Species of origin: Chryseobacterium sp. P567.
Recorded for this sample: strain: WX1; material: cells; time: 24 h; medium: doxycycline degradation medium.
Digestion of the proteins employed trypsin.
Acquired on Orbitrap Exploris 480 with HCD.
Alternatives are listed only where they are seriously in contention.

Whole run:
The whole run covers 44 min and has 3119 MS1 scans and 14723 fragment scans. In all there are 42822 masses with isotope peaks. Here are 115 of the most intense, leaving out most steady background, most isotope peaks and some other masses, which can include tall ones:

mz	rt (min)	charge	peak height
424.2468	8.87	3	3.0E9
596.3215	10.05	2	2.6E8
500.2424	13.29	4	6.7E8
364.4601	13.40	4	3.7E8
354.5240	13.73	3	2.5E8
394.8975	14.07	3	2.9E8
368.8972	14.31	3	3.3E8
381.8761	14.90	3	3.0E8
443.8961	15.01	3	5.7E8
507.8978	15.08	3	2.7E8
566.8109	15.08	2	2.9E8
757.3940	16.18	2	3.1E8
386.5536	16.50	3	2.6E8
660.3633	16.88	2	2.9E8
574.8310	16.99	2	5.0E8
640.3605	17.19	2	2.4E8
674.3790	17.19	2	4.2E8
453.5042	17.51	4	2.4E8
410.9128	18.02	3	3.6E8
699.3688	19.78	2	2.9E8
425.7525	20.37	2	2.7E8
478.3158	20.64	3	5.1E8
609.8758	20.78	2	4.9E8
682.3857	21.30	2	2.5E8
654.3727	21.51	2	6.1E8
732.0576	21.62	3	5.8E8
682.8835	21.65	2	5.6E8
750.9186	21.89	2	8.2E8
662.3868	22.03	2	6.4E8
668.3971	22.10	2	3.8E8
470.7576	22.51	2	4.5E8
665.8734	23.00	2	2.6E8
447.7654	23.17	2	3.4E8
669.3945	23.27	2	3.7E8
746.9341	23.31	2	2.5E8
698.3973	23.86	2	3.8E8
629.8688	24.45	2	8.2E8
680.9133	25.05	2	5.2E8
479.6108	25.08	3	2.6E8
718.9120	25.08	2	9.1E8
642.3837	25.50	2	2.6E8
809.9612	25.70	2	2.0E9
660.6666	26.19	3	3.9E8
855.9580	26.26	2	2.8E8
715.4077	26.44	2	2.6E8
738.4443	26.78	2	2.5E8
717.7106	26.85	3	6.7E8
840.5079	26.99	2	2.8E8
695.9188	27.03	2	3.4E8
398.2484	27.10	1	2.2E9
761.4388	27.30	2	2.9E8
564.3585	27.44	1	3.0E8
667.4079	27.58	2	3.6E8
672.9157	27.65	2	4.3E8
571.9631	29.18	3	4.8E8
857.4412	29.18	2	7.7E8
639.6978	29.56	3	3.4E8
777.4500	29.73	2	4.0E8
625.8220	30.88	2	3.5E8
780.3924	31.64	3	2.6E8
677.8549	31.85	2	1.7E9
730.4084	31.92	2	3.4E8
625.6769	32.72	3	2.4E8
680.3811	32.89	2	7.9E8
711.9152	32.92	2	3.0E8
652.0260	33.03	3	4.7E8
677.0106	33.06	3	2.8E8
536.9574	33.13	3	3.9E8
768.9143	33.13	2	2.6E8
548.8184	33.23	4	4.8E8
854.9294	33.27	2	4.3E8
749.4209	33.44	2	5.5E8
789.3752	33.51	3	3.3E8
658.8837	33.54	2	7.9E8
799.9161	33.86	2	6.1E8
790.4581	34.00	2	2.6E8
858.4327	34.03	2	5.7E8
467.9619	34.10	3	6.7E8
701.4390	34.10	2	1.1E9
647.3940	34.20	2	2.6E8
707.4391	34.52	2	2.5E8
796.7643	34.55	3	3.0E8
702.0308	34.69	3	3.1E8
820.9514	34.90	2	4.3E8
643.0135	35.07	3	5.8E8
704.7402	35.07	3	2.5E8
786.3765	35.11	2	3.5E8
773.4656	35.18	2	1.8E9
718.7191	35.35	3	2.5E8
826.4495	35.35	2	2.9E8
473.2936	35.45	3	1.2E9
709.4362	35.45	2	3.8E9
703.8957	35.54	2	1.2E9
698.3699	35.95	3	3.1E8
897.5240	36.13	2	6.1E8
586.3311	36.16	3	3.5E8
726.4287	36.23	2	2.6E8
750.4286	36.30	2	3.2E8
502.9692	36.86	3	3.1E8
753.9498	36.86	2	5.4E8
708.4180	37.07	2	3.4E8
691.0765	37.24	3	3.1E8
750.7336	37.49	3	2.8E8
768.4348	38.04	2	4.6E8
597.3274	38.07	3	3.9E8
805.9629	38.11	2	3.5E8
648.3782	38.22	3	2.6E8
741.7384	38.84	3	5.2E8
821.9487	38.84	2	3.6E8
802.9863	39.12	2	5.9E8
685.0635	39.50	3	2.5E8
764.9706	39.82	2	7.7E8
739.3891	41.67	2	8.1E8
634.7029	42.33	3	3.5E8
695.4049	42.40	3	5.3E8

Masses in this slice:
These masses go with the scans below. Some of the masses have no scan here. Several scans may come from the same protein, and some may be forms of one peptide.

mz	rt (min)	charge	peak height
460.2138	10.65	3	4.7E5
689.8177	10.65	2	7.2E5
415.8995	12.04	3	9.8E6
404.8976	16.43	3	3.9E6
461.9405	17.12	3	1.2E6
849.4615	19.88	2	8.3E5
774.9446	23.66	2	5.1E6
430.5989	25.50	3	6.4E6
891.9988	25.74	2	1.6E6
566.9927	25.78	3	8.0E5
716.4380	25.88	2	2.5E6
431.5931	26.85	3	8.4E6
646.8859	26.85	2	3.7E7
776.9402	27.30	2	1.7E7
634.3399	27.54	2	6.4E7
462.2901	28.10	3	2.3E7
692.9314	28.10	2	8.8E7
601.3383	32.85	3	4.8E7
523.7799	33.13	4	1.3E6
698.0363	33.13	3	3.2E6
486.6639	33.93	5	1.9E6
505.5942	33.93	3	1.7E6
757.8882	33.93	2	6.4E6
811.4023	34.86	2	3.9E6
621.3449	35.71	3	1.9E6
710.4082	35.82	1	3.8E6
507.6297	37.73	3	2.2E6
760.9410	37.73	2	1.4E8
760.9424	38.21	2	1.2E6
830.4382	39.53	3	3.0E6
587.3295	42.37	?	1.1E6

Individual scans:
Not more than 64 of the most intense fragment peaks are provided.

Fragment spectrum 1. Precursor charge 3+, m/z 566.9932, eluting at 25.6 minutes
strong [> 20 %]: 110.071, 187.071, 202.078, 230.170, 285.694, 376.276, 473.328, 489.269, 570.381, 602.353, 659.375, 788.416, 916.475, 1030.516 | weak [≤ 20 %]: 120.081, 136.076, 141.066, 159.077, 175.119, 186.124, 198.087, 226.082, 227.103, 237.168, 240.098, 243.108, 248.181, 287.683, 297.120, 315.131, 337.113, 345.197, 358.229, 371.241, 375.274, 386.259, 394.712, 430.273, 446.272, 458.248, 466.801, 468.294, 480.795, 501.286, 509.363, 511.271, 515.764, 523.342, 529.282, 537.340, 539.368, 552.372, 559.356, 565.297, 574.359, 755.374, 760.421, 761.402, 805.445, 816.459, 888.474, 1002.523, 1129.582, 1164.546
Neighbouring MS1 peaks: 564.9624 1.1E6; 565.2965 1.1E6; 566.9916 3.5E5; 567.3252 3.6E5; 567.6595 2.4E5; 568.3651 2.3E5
What each peak is:
159.077 internal GE-CO
187.071 internal GE
230.170 tag ion
237.168 y2^2
243.108 internal QN
285.694 y3^2
297.120 internal GEQ-H2O
315.131 internal GEQ
358.229 b1
376.276 y1
473.328 y2
489.269 b2
552.372 y3-H2O
570.381 y3
574.359 a3
602.353 b3
659.375 b4
760.421 a5
788.416 b5
916.475 b6
1002.523 a7
1030.516 b7
1129.582 b8
Peptide matches: {"(+229.16)-QMIGEQNVPPK(+229.16)": "confident, 99%"}
Source protein: Bestrophin (EU348_12640, A0A411DNP1, Chryseobacterium indologenes)

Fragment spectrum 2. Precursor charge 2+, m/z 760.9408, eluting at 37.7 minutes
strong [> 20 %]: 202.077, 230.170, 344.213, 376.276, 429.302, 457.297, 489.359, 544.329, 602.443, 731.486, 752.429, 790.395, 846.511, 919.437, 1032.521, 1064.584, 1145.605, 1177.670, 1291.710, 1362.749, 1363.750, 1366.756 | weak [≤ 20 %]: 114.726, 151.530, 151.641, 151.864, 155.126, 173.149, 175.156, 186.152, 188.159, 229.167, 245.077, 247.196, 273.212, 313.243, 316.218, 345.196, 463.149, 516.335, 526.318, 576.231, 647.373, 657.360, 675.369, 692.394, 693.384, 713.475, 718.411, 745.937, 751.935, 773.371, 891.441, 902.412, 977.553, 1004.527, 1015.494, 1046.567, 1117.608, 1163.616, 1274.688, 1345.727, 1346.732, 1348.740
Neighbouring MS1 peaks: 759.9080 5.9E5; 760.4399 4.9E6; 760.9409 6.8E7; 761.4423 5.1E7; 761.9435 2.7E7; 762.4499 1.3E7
What each peak is:
230.170 tag ion
245.077 internal DE
316.218 a1
344.213 b1
376.276 y1
429.302 a2
457.297 b2
463.149 internal SMDE
489.359 y2
516.335 a3
526.318 b3-H2O
544.329 b3
602.443 y3
647.373 a4
657.360 b4-H2O
675.369 b4
713.475 y4-H2O
731.486 y4
751.935 parent-H2O^2
752.429 parent-NH3^2
773.371 b5-NH3
790.395 b5
846.511 y5
891.441 a6
902.412 b6-NH3
919.437 b6
977.553 y6
1004.527 a7
1015.494 b7-NH3
1032.521 b7
1046.567 y7-H2O
1064.584 y7
1117.608 a8
1145.605 b8
1177.670 y8
Peptide matches: {"(+229.16)-NLSMDELLK(+229.16)": "confident, 99%"}
Source protein: DNA helicase RecQ (recQ, A0A5R9PSX4, Chryseobacterium indologenes)

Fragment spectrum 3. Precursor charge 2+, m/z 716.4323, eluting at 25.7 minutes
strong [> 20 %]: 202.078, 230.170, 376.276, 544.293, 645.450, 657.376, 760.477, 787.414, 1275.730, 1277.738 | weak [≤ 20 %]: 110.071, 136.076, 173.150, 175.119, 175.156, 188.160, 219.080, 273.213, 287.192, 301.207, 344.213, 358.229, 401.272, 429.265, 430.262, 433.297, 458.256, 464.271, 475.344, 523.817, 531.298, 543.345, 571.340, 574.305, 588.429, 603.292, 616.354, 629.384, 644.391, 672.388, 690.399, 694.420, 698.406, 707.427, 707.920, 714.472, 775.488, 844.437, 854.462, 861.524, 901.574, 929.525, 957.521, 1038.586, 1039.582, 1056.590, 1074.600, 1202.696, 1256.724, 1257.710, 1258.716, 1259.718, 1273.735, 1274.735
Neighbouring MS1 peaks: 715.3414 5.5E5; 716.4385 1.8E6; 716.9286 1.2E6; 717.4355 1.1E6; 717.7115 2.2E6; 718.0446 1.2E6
What each peak is:
230.170 tag ion
287.192 b1
344.213 b2
376.276 y1
430.262 a3
458.256 b3
475.344 y2
543.345 a4
571.340 b4
588.429 y3
644.391 a5
645.450 y4
672.388 b5
707.427 parent-H2O^2
707.920 parent-NH3^2
760.477 y5
787.414 b6
844.437 b7
861.524 y6
929.525 a8
957.521 b8
1038.586 b9-H2O
1039.582 b9-H2O iso1
1056.590 b9
Peptide matches: {"(+229.16)-GGNLTDGLVK(+229.16)": "confident, 99%"}
Source protein: a variant or close relative of Phosphoribosyl-ATP pyrophosphatase (EG352_02275, A0A3G5Z4B4, Chryseobacterium indologenes)

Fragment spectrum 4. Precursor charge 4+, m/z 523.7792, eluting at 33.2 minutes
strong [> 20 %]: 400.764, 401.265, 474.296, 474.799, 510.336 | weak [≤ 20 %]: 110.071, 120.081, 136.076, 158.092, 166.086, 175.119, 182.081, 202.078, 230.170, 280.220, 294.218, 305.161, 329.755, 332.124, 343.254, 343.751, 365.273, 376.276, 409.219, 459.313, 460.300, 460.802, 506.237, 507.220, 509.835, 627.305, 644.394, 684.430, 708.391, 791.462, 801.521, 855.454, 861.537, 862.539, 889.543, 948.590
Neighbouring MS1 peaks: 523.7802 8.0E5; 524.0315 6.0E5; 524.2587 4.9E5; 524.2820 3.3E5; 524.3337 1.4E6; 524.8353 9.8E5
What each peak is:
110.071 imm(H)
120.081 imm(F)
230.170 tag ion
343.254 b1
376.276 y1
459.313 y2-CH4SO
474.296 b2
644.394 y4-CH4SO
684.430 b4
708.391 y4
791.462 y5-CH4SO
855.454 y5
Peptide matches: {"(+229.16)-LMPLEGETHFNAM(+15.99)K(+229.16)": "fairly confident, 90%"}
Source protein: 3-phosphoglycerate dehydrogenase (EU348_21270, A0A411DT63, Chryseobacterium indologenes)

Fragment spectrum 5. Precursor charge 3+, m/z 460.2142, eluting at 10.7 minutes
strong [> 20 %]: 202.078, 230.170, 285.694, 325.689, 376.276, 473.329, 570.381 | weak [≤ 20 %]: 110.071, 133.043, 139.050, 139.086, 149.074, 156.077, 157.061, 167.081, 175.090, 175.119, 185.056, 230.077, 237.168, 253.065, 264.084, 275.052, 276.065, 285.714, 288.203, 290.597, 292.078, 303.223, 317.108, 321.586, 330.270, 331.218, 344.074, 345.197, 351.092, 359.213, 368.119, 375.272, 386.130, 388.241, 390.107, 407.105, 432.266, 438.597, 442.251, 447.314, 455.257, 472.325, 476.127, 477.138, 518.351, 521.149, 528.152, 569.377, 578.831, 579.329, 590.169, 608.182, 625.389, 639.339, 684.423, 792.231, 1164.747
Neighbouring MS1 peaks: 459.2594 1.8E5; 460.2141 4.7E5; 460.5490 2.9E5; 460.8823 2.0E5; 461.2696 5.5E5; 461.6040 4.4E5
What each peak is:
133.043 imm(C(cam))
230.077 internal DN
230.170 tag ion
237.168 y2^2
264.084 a2
276.065 internal C(+57.02)D
285.694 y3^2
292.078 b2
317.108 internal DNS
376.276 y1
390.107 internal C(+57.02)DN
407.105 b3
473.329 y2
477.138 internal C(+57.02)DNS
521.149 b4
570.381 y3
590.169 b5-H2O
608.182 b5
684.423 y4
792.231 b7-NH3
Peptide matches: {"MC(+57.02)DNSSNPPK(+229.16)": "confident, 99%"}
Source protein: DNA helicase RecQ (recQ, A0A5R9PSX4, Chryseobacterium indologenes)

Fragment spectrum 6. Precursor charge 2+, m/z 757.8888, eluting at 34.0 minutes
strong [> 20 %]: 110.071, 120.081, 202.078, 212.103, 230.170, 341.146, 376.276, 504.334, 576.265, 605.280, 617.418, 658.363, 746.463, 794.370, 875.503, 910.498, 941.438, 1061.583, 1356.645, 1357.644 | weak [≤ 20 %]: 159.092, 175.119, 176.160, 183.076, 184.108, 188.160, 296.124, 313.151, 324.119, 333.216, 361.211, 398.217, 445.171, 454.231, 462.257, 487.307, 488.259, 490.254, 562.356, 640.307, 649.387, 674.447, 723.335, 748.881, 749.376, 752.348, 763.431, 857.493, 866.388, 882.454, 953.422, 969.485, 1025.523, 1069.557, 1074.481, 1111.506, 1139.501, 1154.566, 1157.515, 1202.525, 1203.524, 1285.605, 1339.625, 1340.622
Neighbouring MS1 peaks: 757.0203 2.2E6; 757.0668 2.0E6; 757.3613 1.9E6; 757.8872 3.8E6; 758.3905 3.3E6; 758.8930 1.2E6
What each peak is:
120.081 imm(F)
159.092 imm(W)
230.170 tag ion
333.216 a1
361.211 b1
376.276 y1
462.257 a2
490.254 b2
562.356 y2
605.280 b3
649.387 y3
748.881 parent-H2O^2
749.376 parent-NH3^2
752.348 b4
763.431 y4
866.388 b5
910.498 y5
953.422 b6
1025.523 y6
1111.506 a7
1139.501 b7
1154.566 y7
Peptide matches: {"(+229.16)-MEDFNSWK(+229.16)": "confident, 99%"}
Source protein: DedA family protein (EU348_08280, A0A411DLM4, Chryseobacterium indologenes)

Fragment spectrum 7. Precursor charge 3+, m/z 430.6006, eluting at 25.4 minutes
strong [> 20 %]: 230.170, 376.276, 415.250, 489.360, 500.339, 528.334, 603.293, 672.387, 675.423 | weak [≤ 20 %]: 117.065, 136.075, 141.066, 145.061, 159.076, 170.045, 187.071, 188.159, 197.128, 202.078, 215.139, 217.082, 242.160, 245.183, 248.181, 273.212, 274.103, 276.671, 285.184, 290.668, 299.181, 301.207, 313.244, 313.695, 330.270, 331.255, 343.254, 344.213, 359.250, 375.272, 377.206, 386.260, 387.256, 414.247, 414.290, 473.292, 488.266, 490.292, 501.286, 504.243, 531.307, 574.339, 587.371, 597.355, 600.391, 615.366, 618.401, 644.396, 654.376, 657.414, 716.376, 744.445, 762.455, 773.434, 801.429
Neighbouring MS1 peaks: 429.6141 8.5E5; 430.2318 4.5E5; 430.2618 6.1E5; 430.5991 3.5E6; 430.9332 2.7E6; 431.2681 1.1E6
What each peak is:
117.065 internal SG-CO
145.061 internal SG
159.076 internal GE-CO
187.071 internal GE
230.170 tag ion
245.183 y2^2
273.212 a1
274.103 internal SGE
301.207 b1
359.250 y1-NH3
376.276 y1
387.256 a2
415.250 b2
489.360 y2
500.339 a3
528.334 b3
587.371 a4
597.355 b4-H2O
600.391 y3-H2O
615.366 b4
618.401 y3
644.396 a5
654.376 b5-H2O
657.414 y4-H2O
672.387 b5
675.423 y4
744.445 y5-H2O
762.455 y5
773.434 a6
801.429 b6
Peptide matches: {"(+229.16)-ANLSGELK(+229.16)": "fairly confident, 95%"}
Source protein: DNA helicase RecQ (recQ, A0A5R9PSX4, Chryseobacterium indologenes)

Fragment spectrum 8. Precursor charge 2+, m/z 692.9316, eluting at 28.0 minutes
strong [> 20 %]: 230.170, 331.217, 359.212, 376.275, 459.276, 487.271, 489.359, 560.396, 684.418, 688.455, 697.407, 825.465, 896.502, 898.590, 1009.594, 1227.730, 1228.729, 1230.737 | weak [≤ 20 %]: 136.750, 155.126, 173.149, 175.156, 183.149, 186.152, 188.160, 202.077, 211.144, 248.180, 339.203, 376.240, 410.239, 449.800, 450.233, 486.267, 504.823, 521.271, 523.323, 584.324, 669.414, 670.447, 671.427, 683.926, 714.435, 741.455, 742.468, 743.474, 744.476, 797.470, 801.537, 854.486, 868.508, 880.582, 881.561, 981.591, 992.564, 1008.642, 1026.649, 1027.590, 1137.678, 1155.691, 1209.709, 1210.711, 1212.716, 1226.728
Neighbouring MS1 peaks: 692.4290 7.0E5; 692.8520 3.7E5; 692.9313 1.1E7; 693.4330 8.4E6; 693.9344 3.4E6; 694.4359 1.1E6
What each peak is:
183.149 internal PL-CO
211.144 internal PL
230.170 tag ion
331.217 a1
339.203 internal QPL
359.212 b1
376.275 y1
410.239 internal PLQA
449.800 y6^2
459.276 a2
487.271 b2
489.359 y2
523.323 internal PLQAI
560.396 y3
584.324 b3
669.414 a4
670.447 y4-H2O
671.427 y4-NH3
683.926 parent-H2O^2
684.418 parent-NH3^2
688.455 y4
697.407 b4
797.470 a5
801.537 y5
825.465 b5
868.508 a6
881.561 y6-NH3
896.502 b6
898.590 y6
981.591 a7
992.564 b7-NH3
1009.594 b7
1026.649 y7
Peptide matches: {"(+229.16)-EQPLQAIK(+229.16)": "confident, 99%"}
Source protein: TonB-dependent receptor (EU348_09340, A0A411DM63, Chryseobacterium indologenes)

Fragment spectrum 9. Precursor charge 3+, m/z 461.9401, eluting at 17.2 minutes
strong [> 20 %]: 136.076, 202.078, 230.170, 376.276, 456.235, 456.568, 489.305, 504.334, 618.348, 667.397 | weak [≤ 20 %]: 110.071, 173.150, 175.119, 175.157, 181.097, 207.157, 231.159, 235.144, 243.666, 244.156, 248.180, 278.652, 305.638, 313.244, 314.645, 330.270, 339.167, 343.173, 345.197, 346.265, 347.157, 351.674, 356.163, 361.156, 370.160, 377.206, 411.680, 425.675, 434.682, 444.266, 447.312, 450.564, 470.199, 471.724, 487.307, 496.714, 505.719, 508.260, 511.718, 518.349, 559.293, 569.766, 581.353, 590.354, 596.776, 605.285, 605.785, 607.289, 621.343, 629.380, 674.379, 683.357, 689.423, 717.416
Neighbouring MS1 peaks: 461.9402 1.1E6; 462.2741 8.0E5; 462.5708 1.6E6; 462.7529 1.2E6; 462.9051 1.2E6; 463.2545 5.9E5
What each peak is:
136.076 imm(Y)
230.170 tag ion
244.156 y2-NH3^2
330.270 a1
376.276 y1
487.307 y2-NH3
489.305 b2
504.334 y2
590.354 a3
618.348 b3
667.397 y3
689.423 a4
717.416 b4
Peptide matches: {"K(+229.16)MEVYQK(+229.16)": "leaning, 75%"}
Source protein: Phosphoribosyl-ATP pyrophosphatase (EG352_02275, A0A3G5Z4B4, Chryseobacterium indologenes), if the peptide is right

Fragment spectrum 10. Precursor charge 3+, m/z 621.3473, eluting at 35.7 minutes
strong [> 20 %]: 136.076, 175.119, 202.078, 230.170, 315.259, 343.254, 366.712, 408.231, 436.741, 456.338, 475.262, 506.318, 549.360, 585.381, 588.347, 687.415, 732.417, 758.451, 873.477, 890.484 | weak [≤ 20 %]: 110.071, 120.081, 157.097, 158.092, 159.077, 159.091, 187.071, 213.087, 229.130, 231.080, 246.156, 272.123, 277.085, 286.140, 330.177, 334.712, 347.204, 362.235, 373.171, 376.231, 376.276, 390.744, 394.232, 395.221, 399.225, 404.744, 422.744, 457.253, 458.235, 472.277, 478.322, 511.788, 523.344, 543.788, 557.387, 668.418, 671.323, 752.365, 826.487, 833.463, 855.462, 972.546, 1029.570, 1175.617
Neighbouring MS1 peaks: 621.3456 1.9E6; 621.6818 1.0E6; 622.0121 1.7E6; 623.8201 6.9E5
What each peak is:
157.097 internal GV
158.092 y1-NH3
159.077 internal TG
175.119 y1
187.071 internal DA
229.130 y2-NH3
230.170 tag ion
246.156 y2
272.123 internal GVD
277.085 internal EM(+15.99)
286.140 internal VDA
315.259 a1
330.177 y3-NH3
343.254 b1
347.204 y3
373.171 internal TGVD
399.225 internal DAVI
456.338 b2
457.253 y4-H2O
458.235 y4-NH3
475.262 y4
557.387 a3
585.381 b3
588.347 y5
668.418 b4-CH4SO
687.415 y6
732.417 b4
758.451 y7
826.487 b6-CH4SO
833.463 b5
855.462 y8-H2O
873.477 y8
890.484 b6
972.546 y9
1029.570 y10
1175.617 b9
Peptide matches: {"(+229.16)-LIEM(+15.99)TGVDAVIQTAR": "confident, 99%"}
Source protein: Peptidoglycan glycosyltransferase (EG352_15760, A0A4U8W0J2, Chryseobacterium indologenes)

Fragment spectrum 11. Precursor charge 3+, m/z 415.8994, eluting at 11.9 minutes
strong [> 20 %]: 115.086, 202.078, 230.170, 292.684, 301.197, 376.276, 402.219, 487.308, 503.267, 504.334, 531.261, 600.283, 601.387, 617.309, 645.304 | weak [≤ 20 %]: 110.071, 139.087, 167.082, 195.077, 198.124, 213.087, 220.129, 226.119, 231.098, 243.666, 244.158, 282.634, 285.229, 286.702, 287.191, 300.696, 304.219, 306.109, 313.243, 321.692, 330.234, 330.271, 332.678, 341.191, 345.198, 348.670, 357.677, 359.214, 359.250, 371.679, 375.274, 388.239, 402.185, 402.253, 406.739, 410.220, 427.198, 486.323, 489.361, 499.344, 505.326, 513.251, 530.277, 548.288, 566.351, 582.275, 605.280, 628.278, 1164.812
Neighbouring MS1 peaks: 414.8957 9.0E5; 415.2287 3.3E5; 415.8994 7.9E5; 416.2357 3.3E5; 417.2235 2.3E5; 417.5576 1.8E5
What each peak is:
198.124 internal PQ-CO
226.119 internal PQ
230.170 tag ion
244.158 y2-NH3^2
287.191 b1
292.684 y3-NH3^2
301.197 y3^2
359.250 y1-NH3
376.276 y1
402.219 b2
410.220 parent-NH3^3
486.323 y2-H2O
487.308 y2-NH3
503.267 a3
504.334 y2
513.251 b3-H2O
531.261 b3
601.387 y3
617.309 a4
628.278 b4-NH3
645.304 b4
Peptide matches: {"(+229.16)-GDENPQK(+229.16)": "fairly confident, 90%"}
Source protein: tRNA uridine 5-carboxymethylaminomethyl modification enzyme MnmG (mnmG, A0A411DS71, Chryseobacterium indologenes)

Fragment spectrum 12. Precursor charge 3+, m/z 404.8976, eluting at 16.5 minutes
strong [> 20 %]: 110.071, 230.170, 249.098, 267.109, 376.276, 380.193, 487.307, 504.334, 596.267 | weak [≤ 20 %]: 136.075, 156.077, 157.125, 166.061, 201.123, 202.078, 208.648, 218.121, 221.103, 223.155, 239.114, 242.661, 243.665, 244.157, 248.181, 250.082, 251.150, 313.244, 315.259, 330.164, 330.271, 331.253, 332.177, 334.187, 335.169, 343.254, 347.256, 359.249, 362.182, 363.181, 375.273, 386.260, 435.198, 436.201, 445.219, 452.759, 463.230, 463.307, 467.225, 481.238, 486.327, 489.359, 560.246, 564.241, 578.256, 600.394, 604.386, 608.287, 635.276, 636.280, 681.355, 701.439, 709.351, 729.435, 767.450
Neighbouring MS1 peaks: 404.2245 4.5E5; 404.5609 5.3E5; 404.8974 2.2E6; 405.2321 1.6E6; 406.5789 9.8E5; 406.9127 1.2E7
What each peak is:
110.071 imm(H)
223.155 internal HL-CO
230.170 tag ion
239.114 a2
244.157 y2-NH3^2
249.098 b2-H2O
251.150 internal HL
267.109 b2
330.164 internal LTD
359.249 y1-NH3
362.182 b3-H2O
376.276 y1
380.193 b3
463.230 b4-H2O
467.225 internal HLTD
481.238 b4
486.327 y2-H2O
487.307 y2-NH3
504.334 y2
578.256 b5-H2O
596.267 b5
600.394 y3-NH3
681.355 a6
709.351 b6
Peptide matches: {"EHLTDLQK(+229.16)": "confident, 99%"}
Source protein: Peptidoglycan glycosyltransferase (EG352_15760, A0A4U8W0J2, Chryseobacterium indologenes)

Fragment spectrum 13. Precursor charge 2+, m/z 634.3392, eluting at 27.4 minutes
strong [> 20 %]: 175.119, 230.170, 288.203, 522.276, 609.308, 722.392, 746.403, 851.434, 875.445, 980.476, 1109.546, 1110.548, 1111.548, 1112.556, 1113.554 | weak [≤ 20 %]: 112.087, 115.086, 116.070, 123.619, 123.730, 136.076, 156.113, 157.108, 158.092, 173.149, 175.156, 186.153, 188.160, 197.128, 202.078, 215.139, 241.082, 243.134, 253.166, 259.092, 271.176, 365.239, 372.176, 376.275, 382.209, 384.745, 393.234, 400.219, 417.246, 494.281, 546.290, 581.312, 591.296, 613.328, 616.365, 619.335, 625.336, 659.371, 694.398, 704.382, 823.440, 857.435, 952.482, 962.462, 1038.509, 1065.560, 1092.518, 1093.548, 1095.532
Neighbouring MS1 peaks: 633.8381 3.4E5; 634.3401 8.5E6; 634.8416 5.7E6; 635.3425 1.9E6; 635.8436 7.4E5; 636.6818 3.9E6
What each peak is:
112.087 imm(R-NH3)
136.076 imm(Y)
157.108 y1-H2O
158.092 y1-NH3
175.119 y1
215.139 internal IE-CO
230.170 tag ion
241.082 internal EE-H2O
243.134 internal IE
259.092 internal EE
271.176 y2-NH3
288.203 y2
365.239 a1
372.176 internal IEE
393.234 b1
400.219 y3-NH3
417.246 y3
494.281 a2
522.276 b2
546.290 y4
581.312 a3
591.296 b3-H2O
609.308 b3
625.336 parent-H2O^2
659.371 y5
694.398 a4
704.382 b4-H2O
722.392 b4
746.403 y6
823.440 a5
851.434 b5
857.435 y7-H2O
875.445 y7
952.482 a6
962.462 b6-H2O
980.476 b6
Peptide matches: {"(+229.16)-YESIEELR": "fairly confident, 90%", "(+229.16)-YESLEELR": "doubtful, 10%"}
Leucine and isoleucine cannot be told apart here.
Source protein: Phosphoribosyl-ATP pyrophosphatase (EG352_02275, A0A3G5Z4B4, Chryseobacterium indologenes)

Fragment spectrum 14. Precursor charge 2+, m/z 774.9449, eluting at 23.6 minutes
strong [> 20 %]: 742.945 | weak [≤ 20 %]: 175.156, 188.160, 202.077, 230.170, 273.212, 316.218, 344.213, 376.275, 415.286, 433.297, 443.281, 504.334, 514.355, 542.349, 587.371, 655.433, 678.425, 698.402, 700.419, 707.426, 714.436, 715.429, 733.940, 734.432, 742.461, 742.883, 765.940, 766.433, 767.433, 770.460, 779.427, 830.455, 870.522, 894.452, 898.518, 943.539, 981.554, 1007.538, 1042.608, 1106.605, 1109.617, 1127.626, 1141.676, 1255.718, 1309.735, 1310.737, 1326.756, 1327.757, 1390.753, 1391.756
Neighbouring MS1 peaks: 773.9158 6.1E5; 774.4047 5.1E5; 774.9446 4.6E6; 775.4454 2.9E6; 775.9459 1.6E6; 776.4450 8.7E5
What each peak is:
230.170 tag ion
316.218 a1
344.213 b1
376.275 y1
415.286 a2
443.281 b2
504.334 y2
514.355 a3
542.349 b3
587.371 y3-CH4SO
655.433 b4
715.429 y4-CH4SO
742.461 a5
742.945 parent-CH4SO^2
765.940 parent-H2O^2
766.433 parent-NH3^2
770.460 b5
779.427 y4
830.455 y5-CH4SO
870.522 a6
894.452 y5
898.518 b6
943.539 y6-CH4SO
981.554 b7-CH4SO
1007.538 y6
1042.608 y7-CH4SO
1106.605 y7
1109.617 b8-CH4SO
1141.676 y8-CH4SO
Peptide matches: {"(+229.16)-NVVLDQM(+15.99)QK(+229.16)": "confident, 99%"}
Source protein: Peptidoglycan glycosyltransferase (EG352_15760, A0A4U8W0J2, Chryseobacterium indologenes)

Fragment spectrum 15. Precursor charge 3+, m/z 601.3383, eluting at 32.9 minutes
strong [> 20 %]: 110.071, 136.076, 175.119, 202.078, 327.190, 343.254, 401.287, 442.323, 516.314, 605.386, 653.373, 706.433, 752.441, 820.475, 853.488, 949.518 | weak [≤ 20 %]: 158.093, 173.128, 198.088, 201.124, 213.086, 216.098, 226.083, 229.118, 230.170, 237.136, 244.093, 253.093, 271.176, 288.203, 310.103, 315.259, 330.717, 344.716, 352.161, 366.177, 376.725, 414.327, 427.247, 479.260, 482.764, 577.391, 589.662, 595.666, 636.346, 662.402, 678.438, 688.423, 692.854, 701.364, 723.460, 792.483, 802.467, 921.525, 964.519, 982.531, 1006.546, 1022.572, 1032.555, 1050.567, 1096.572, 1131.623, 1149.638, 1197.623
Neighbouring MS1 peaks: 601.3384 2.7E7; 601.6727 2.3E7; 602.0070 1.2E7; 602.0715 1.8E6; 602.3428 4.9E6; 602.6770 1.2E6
What each peak is:
110.071 imm(H)
136.076 imm(Y)
158.093 y1-NH3
173.128 internal TV-CO
175.119 y1
198.088 internal TN-H2O
201.124 internal TV
216.098 internal TN
226.083 internal NE-H2O
229.118 internal DI
230.170 tag ion
237.136 internal VH
244.093 internal NE
253.093 internal HD
271.176 y2-NH3
288.203 y2
315.259 a1
327.190 y5^2
343.254 b1
352.161 internal VHD
366.177 internal HDI
376.725 y6^2
401.287 y3
414.327 a2
427.247 y7^2
442.323 b2
479.260 internal HDIL
482.764 y8-H2O^2
516.314 y4
577.391 a3
595.666 parent-NH3^3
605.386 b3
636.346 y5-NH3
653.373 y5
678.438 a4
688.423 b4-H2O
692.854 b10-NH3^2
701.364 b10^2
706.433 b4
752.441 y6
792.483 a5
802.467 b5-H2O
820.475 b5
853.488 y7
921.525 a6
949.518 b6
964.519 y8-H2O
982.531 y8
1022.572 a7
1032.555 b7-H2O
1050.567 b7
1096.572 y9
1131.623 b8-H2O
1149.638 b8
1197.623 y10
Peptide matches: {"(+229.16)-IVYTNETVHDILR": "confident, 99%"}
Source protein: tRNA uridine 5-carboxymethylaminomethyl modification enzyme MnmG (mnmG, A0A411DS71, Chryseobacterium indologenes)

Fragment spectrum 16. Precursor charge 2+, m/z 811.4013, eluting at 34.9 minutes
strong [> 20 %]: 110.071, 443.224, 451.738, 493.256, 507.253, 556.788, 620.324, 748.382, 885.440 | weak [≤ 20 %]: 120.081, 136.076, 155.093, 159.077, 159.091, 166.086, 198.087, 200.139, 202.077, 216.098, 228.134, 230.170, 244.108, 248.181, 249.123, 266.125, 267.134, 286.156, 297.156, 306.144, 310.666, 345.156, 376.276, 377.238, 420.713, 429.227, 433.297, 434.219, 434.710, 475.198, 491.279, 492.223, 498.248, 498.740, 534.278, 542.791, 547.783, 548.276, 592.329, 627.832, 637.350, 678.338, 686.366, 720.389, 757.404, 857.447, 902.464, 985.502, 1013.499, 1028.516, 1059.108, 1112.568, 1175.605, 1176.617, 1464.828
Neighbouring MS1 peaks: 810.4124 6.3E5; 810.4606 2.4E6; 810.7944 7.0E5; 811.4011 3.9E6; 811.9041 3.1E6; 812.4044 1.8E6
What each peak is:
110.071 imm(H)
120.081 imm(F)
159.077 internal GT
159.091 imm(W)
166.086 y1
200.139 internal QV-CO
228.134 internal QV
230.170 tag ion
244.108 internal WG
249.123 y2-H2O
266.125 internal QH
267.134 y2
286.156 internal VW
306.144 y3-H2O
345.156 internal WGT
377.238 b1
434.219 b5-H2O^2
434.710 b5-NH3^2
443.224 b5^2
491.279 b2
492.223 y4-H2O
498.248 b6-H2O^2
498.740 b6-NH3^2
507.253 b6^2
547.783 b7-H2O^2
548.276 b7-NH3^2
556.788 b7^2
592.329 a3
620.324 b3
678.338 b9^2
720.389 a4
748.382 b4
857.447 a5
885.440 b5
985.502 a6
1013.499 b6
1112.568 b7
Peptide matches: {"(+229.16)-FNEQHQVWGTF": "confident, 99%"}
Source protein: TonB-dependent receptor (EU348_09340, A0A411DM63, Chryseobacterium indologenes)

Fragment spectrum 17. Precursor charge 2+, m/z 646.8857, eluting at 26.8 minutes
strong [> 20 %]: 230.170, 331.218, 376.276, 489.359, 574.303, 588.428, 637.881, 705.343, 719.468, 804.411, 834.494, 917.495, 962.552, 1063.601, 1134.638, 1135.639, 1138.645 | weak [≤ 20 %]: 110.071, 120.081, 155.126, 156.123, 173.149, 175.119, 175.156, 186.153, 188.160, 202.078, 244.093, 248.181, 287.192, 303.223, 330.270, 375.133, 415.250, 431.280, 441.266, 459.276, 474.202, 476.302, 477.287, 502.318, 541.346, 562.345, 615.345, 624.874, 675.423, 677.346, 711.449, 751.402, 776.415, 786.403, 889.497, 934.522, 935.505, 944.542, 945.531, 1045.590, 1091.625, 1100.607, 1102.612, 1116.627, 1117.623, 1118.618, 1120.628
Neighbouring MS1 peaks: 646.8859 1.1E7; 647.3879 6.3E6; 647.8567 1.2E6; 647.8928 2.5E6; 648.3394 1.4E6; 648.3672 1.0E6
What each peak is:
230.170 tag ion
244.093 internal QD
303.223 a1
331.218 b1
375.133 internal QDM
376.276 y1
431.280 a2
441.266 b2-H2O
459.276 b2
474.202 internal QDMV
489.359 y2
574.303 b3
588.428 y3
637.881 parent-H2O^2
677.346 a4
705.343 b4
719.468 y4
776.415 a5
786.403 b5-H2O
804.411 b5
834.494 y5
889.497 a6
917.495 b6
944.542 y6-H2O
945.531 y6-NH3
962.552 y6
Peptide matches: {"(+229.16)-TQDMVLK(+229.16)": "confident, 99%"}
Source protein: DNA helicase RecQ (recQ, A0A5R9PSX4, Chryseobacterium indologenes)

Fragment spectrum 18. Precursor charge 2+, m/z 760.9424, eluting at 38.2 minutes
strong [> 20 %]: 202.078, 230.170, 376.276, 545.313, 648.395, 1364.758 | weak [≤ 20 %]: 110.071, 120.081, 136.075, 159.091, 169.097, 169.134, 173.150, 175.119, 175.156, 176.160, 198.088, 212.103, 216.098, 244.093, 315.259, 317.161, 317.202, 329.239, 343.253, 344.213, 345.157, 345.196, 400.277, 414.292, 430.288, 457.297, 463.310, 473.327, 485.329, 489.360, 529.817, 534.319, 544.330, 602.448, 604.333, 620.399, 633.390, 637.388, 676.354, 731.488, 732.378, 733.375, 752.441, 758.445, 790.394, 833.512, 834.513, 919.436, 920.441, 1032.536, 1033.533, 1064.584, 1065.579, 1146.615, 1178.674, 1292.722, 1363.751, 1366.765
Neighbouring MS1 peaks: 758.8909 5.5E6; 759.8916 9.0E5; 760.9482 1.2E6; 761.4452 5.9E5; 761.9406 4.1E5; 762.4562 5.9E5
Same precursor as scan 2. Recurring here: scan 2's b3, b5, b6, y1, y2, y3, y4 and y7.
What each peak is:
230.170 tag ion
344.213 b1
376.276 y1
457.297 b2
489.360 y2
544.330 b3
602.448 y3
731.488 y4
790.394 b5
919.436 b6
920.441 b6 iso1
1064.584 y7
Peptide matches: {"(+229.16)-NLSMDELLK(+229.16)": "confident, 99%"}
Source protein: DNA helicase RecQ (recQ, A0A5R9PSX4, Chryseobacterium indologenes)

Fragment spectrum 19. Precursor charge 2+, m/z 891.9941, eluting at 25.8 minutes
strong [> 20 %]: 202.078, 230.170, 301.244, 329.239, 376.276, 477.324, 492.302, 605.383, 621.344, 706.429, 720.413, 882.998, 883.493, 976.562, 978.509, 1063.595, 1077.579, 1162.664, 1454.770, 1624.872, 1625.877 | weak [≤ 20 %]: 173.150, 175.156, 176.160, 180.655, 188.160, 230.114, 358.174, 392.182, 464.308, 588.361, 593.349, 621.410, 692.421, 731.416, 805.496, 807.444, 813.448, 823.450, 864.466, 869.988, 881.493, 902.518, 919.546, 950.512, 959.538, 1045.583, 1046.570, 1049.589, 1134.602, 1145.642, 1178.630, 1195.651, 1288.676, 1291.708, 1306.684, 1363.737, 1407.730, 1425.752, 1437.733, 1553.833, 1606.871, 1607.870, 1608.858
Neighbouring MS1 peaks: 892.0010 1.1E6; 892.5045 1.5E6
What each peak is:
230.114 internal TQ
230.170 tag ion
301.244 a1
329.239 b1
358.174 internal VSGN
376.276 y1
392.182 internal YEV
464.308 a2
477.324 y2
492.302 b2
588.361 y3-NH3
593.349 a3
605.383 y3
621.344 b3
692.421 a4
706.429 y4
720.413 b4
805.496 y5
807.444 b5
864.466 b6
882.998 parent-H2O^2
883.493 parent-NH3^2
902.518 y6-NH3
919.546 y6
950.512 a7
959.538 y7-NH3
976.562 y7
978.509 b7
1045.583 y8-H2O
1046.570 y8-NH3
1049.589 a8
1063.595 y8
1077.579 b8
1145.642 y9-NH3
1162.664 y9
1178.630 b9
1288.676 b10-H2O
1291.708 y10
1306.684 b10
1407.730 b11
1437.733 y11-NH3
1454.770 y11
Peptide matches: {"(+229.16)-VYEVSGNVTQTK(+229.16)": "fairly confident, 90%"}
Source protein: PD-(D/E)XK endonuclease-like domain-containing protein (AOB46_10535, A0A0N0IW76, Chryseobacterium indologenes)

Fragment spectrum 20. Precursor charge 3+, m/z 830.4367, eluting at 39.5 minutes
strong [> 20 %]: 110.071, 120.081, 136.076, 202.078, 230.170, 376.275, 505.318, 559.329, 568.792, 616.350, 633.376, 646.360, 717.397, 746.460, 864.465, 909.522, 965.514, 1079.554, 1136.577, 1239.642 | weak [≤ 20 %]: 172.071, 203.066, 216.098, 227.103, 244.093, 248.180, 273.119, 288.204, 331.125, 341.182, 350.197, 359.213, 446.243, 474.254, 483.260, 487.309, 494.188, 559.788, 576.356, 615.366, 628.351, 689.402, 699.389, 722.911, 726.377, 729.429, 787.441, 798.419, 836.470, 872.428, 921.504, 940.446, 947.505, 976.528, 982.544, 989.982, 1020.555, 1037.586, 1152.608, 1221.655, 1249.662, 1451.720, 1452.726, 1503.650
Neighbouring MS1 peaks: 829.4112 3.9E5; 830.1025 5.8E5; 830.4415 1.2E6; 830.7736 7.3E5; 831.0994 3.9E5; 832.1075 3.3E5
What each peak is:
120.081 imm(F)
136.076 imm(Y)
172.071 internal NG
203.066 internal SD
216.098 internal TN
230.170 tag ion
244.093 internal DQ
273.119 internal TNG
331.125 internal SDQ
359.213 b1
376.275 y1
446.243 b2
487.309 y2-H2O
494.188 internal SDQY
505.318 y2
559.329 b3
615.366 y3-H2O
616.350 y3-NH3
628.351 b4-H2O
633.376 y3
646.360 b4
689.402 a5
699.389 b5-H2O
717.397 b5
729.429 y4-NH3
746.460 y4
836.470 a6
864.465 b6
909.522 y5
947.505 b7-H2O
965.514 b7
1020.555 y6-NH3
1037.586 y6
1079.554 b8
1136.577 b9
1152.608 y7
1239.642 y8
1249.662 b10
1451.720 b12
1452.726 b12 iso1
Peptide matches: {"(+229.16)-ESLSAFTNGLSDQYLQEK(+229.16) via the M+1 peak": "confident, 99%"}
Source protein: Phosphoribosyl-ATP pyrophosphatase (EG352_02275, A0A3G5Z4B4, Chryseobacterium indologenes)

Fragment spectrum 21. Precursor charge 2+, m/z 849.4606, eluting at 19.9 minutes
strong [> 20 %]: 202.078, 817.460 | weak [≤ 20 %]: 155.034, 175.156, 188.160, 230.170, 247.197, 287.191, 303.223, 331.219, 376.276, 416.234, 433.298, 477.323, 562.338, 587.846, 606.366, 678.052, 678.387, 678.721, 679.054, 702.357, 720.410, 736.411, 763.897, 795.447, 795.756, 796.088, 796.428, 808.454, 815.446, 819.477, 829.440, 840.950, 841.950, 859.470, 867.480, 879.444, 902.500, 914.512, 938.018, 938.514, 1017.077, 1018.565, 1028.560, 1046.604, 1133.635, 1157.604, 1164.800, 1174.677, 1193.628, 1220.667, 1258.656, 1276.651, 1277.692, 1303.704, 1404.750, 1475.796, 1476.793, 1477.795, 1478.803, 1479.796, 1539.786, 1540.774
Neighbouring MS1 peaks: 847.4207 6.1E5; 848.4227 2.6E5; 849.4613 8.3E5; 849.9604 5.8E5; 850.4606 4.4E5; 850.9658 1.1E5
What each peak is:
230.170 tag ion
303.223 a1
331.219 b1
376.276 y1
477.323 y2
606.366 y3
702.357 b6-CH4SO
720.410 y4
815.446 b7-CH4SO
817.460 parent-CH4SO^2
819.477 y5
840.950 parent-NH3^2
879.444 b7
914.512 b8-CH4SO
1028.560 b9-CH4SO
1046.604 y8
1133.635 y9
1157.604 b10-CH4SO
1220.667 y10
1258.656 b11-CH4SO
1303.704 y11-CH4SO
Peptide matches: {"(+229.16)-TM(+15.99)SSGGLVNETK(+229.16)": "fairly confident, 90%"}
Source protein: TonB-dependent receptor (EU348_09340, A0A411DM63, Chryseobacterium indologenes)

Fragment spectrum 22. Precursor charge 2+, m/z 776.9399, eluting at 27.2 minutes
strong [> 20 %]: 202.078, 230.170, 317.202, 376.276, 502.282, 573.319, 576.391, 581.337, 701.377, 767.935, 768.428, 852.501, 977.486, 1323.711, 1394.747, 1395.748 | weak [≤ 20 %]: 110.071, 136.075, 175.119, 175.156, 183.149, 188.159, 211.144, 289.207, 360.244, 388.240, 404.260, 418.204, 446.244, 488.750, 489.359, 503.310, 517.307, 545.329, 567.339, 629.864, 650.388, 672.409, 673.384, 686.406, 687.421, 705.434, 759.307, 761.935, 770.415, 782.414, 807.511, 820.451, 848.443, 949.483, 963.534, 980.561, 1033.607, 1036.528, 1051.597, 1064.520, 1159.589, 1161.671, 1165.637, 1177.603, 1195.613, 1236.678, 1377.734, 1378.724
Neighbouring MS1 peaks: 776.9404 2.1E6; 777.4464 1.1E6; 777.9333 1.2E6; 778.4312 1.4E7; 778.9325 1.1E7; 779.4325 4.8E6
What each peak is:
230.170 tag ion
289.207 a1
317.202 b1
360.244 a2
376.276 y1
388.240 b2
489.359 y2
502.282 b3
573.319 b4
576.391 y3
673.384 a5
687.421 y4-H2O
701.377 b5
705.434 y4
767.935 parent-H2O^2
768.428 parent-NH3^2
820.451 a6
848.443 b6
852.501 y5
963.534 y6-NH3
977.486 b7
980.561 y6
1036.528 a8
1051.597 y7
1064.520 b8
1159.589 b9-H2O
1165.637 y8
1177.603 b9
1236.678 y9
Peptide matches: {"(+229.16)-SANAQFESLK(+229.16)": "confident, 99%"}
Source protein: Histidine kinase (EG352_15045, A0A1Z3W6B6, Chryseobacterium indologenes)

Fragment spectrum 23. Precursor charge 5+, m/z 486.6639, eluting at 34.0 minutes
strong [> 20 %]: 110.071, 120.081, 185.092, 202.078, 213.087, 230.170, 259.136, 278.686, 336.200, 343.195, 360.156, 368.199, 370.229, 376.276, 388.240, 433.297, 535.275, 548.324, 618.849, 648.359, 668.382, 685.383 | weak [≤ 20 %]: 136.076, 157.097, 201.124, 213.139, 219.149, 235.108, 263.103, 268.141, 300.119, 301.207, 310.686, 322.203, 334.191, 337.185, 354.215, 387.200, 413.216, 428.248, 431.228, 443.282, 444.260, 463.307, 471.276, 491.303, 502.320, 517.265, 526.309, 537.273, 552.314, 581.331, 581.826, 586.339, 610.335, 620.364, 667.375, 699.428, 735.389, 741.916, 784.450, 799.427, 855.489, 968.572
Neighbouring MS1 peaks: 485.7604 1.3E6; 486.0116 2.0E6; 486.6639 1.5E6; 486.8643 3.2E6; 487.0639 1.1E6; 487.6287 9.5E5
What each peak is:
110.071 imm(H)
120.081 imm(F)
157.097 internal VG
185.092 internal SP
201.124 internal IS
213.087 internal PD
230.170 tag ion
235.108 internal DF-CO
263.103 internal DF
300.119 internal SPD
301.207 b1
334.191 y4^2
343.195 internal QTI
360.156 internal PDF
370.229 b2-H2O
376.276 y1
388.240 b2
433.297 y2
471.276 b3-CH4SO
517.265 b3-H2O
526.309 y8^2
535.275 b3
581.331 y9-H2O^2
581.826 y9-NH3^2
610.335 y10-NH3^2
618.849 y10^2
620.364 a4
648.359 b4
667.375 y4
668.382 y11^2
735.389 b5
741.916 y12^2
799.427 y13^2
Peptide matches: {"(+229.16)-ASM(+15.99)ISPDFVGQTIAVHN(-17.03)GK(+229.16)": "leaning, 70%"}
Source protein: Small ribosomal subunit protein uS19 (rpsS, A0A0N0IVC5, Chryseobacterium indologenes), if the peptide is right

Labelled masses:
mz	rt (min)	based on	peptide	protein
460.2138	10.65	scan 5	MC(+57.02)DNSSNPPK(+229.16)	recQ
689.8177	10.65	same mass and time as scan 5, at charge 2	MC(+57.02)DNSSNPPK(+229.16)	recQ
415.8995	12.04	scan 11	(+229.16)-GDENPQK(+229.16)	mnmG
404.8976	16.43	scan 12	EHLTDLQK(+229.16)	Peptidoglycan glycosyltransferase (A0A4U8W0J2)
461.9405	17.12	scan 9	K(+229.16)MEVYQK(+229.16) (uncertain)	Phosphoribosyl-ATP pyrophosphatase (A0A3G5Z4B4), if the peptide is right
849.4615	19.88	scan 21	(+229.16)-TM(+15.99)SSGGLVNETK(+229.16)	TonB-dependent receptor (A0A411DM63)
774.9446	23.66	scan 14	(+229.16)-NVVLDQM(+15.99)QK(+229.16)	Peptidoglycan glycosyltransferase (A0A4U8W0J2)
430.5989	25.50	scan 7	(+229.16)-ANLSGELK(+229.16)	recQ
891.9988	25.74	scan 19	(+229.16)-VYEVSGNVTQTK(+229.16)	PD-(D/E)XK endonuclease-like domain-containing protein (A0A0N0IW76)
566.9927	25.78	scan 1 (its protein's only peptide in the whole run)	(+229.16)-QMIGEQNVPPK(+229.16)	Bestrophin (A0A411DNP1) (rests on one peptide)
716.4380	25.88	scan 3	(+229.16)-GGNLTDGLVK(+229.16)	a variant or close relative of Phosphoribosyl-ATP pyrophosphatase (A0A3G5Z4B4)
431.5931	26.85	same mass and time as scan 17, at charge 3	(+229.16)-TQDMVLK(+229.16)	recQ
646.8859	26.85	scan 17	(+229.16)-TQDMVLK(+229.16)	recQ
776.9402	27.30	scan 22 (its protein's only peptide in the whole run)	(+229.16)-SANAQFESLK(+229.16)	Histidine kinase (A0A1Z3W6B6) (rests on one peptide)
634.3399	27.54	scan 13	(+229.16)-YESIEELR	Phosphoribosyl-ATP pyrophosphatase (A0A3G5Z4B4)
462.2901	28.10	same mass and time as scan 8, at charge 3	(+229.16)-EQPLQAIK(+229.16)	TonB-dependent receptor (A0A411DM63)
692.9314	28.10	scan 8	(+229.16)-EQPLQAIK(+229.16)	TonB-dependent receptor (A0A411DM63)
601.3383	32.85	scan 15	(+229.16)-IVYTNETVHDILR	mnmG
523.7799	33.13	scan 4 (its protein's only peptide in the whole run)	(+229.16)-LMPLEGETHFNAM(+15.99)K(+229.16)	3-phosphoglycerate dehydrogenase (A0A411DT63) (rests on one peptide)
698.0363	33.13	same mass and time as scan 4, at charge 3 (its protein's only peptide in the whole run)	(+229.16)-LMPLEGETHFNAM(+15.99)K(+229.16)	3-phosphoglycerate dehydrogenase (A0A411DT63) (rests on one peptide)
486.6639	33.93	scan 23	(+229.16)-ASM(+15.99)ISPDFVGQTIAVHN(-17.03)GK(+229.16) (uncertain)	rpsS, if the peptide is right
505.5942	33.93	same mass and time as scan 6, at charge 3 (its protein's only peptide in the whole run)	(+229.16)-MEDFNSWK(+229.16)	DedA family protein (A0A411DLM4) (rests on one peptide)
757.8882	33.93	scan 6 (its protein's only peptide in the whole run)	(+229.16)-MEDFNSWK(+229.16)	DedA family protein (A0A411DLM4) (rests on one peptide)
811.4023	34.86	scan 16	(+229.16)-FNEQHQVWGTF	TonB-dependent receptor (A0A411DM63)
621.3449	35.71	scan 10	(+229.16)-LIEM(+15.99)TGVDAVIQTAR	Peptidoglycan glycosyltransferase (A0A4U8W0J2)
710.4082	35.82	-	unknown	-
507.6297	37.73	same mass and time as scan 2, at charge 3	(+229.16)-NLSMDELLK(+229.16)	recQ
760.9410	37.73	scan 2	(+229.16)-NLSMDELLK(+229.16)	recQ
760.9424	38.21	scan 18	(+229.16)-NLSMDELLK(+229.16)	recQ
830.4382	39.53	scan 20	(+229.16)-ESLSAFTNGLSDQYLQEK(+229.16) via the M+1 peak	Phosphoribosyl-ATP pyrophosphatase (A0A3G5Z4B4)
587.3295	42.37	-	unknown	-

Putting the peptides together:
- Scans 2, 5, 7, 17 and 18: 4 peptides of DNA helicase RecQ (recQ, A0A5R9PSX4, Chryseobacterium indologenes). These scans cover residues 6-13, 400-409, 619-625 and 655-663 of its 734 residues.
- Scans 3, 13 and 20: 3 peptides of Phosphoribosyl-ATP pyrophosphatase (EG352_02275, A0A3G5Z4B4, Chryseobacterium indologenes) or of its close relatives. Scan 9 may belong here too.
- Scans 8, 16 and 21: 3 peptides of TonB-dependent receptor (EU348_09340, A0A411DM63, Chryseobacterium indologenes). These scans cover residues 392-403, 489-499 and 534-541 of its 736 residues.
- Scans 10, 12 and 14: 3 peptides of Peptidoglycan glycosyltransferase (EG352_15760, A0A4U8W0J2, Chryseobacterium indologenes). These scans cover residues 251-259, 344-351 and 534-548 of its 792 residues.
- Scans 11 and 15: 2 peptides of tRNA uridine 5-carboxymethylaminomethyl modification enzyme MnmG (mnmG, A0A411DS71, Chryseobacterium indologenes). These scans cover residues 219-225 and 242-254 of its 620 residues.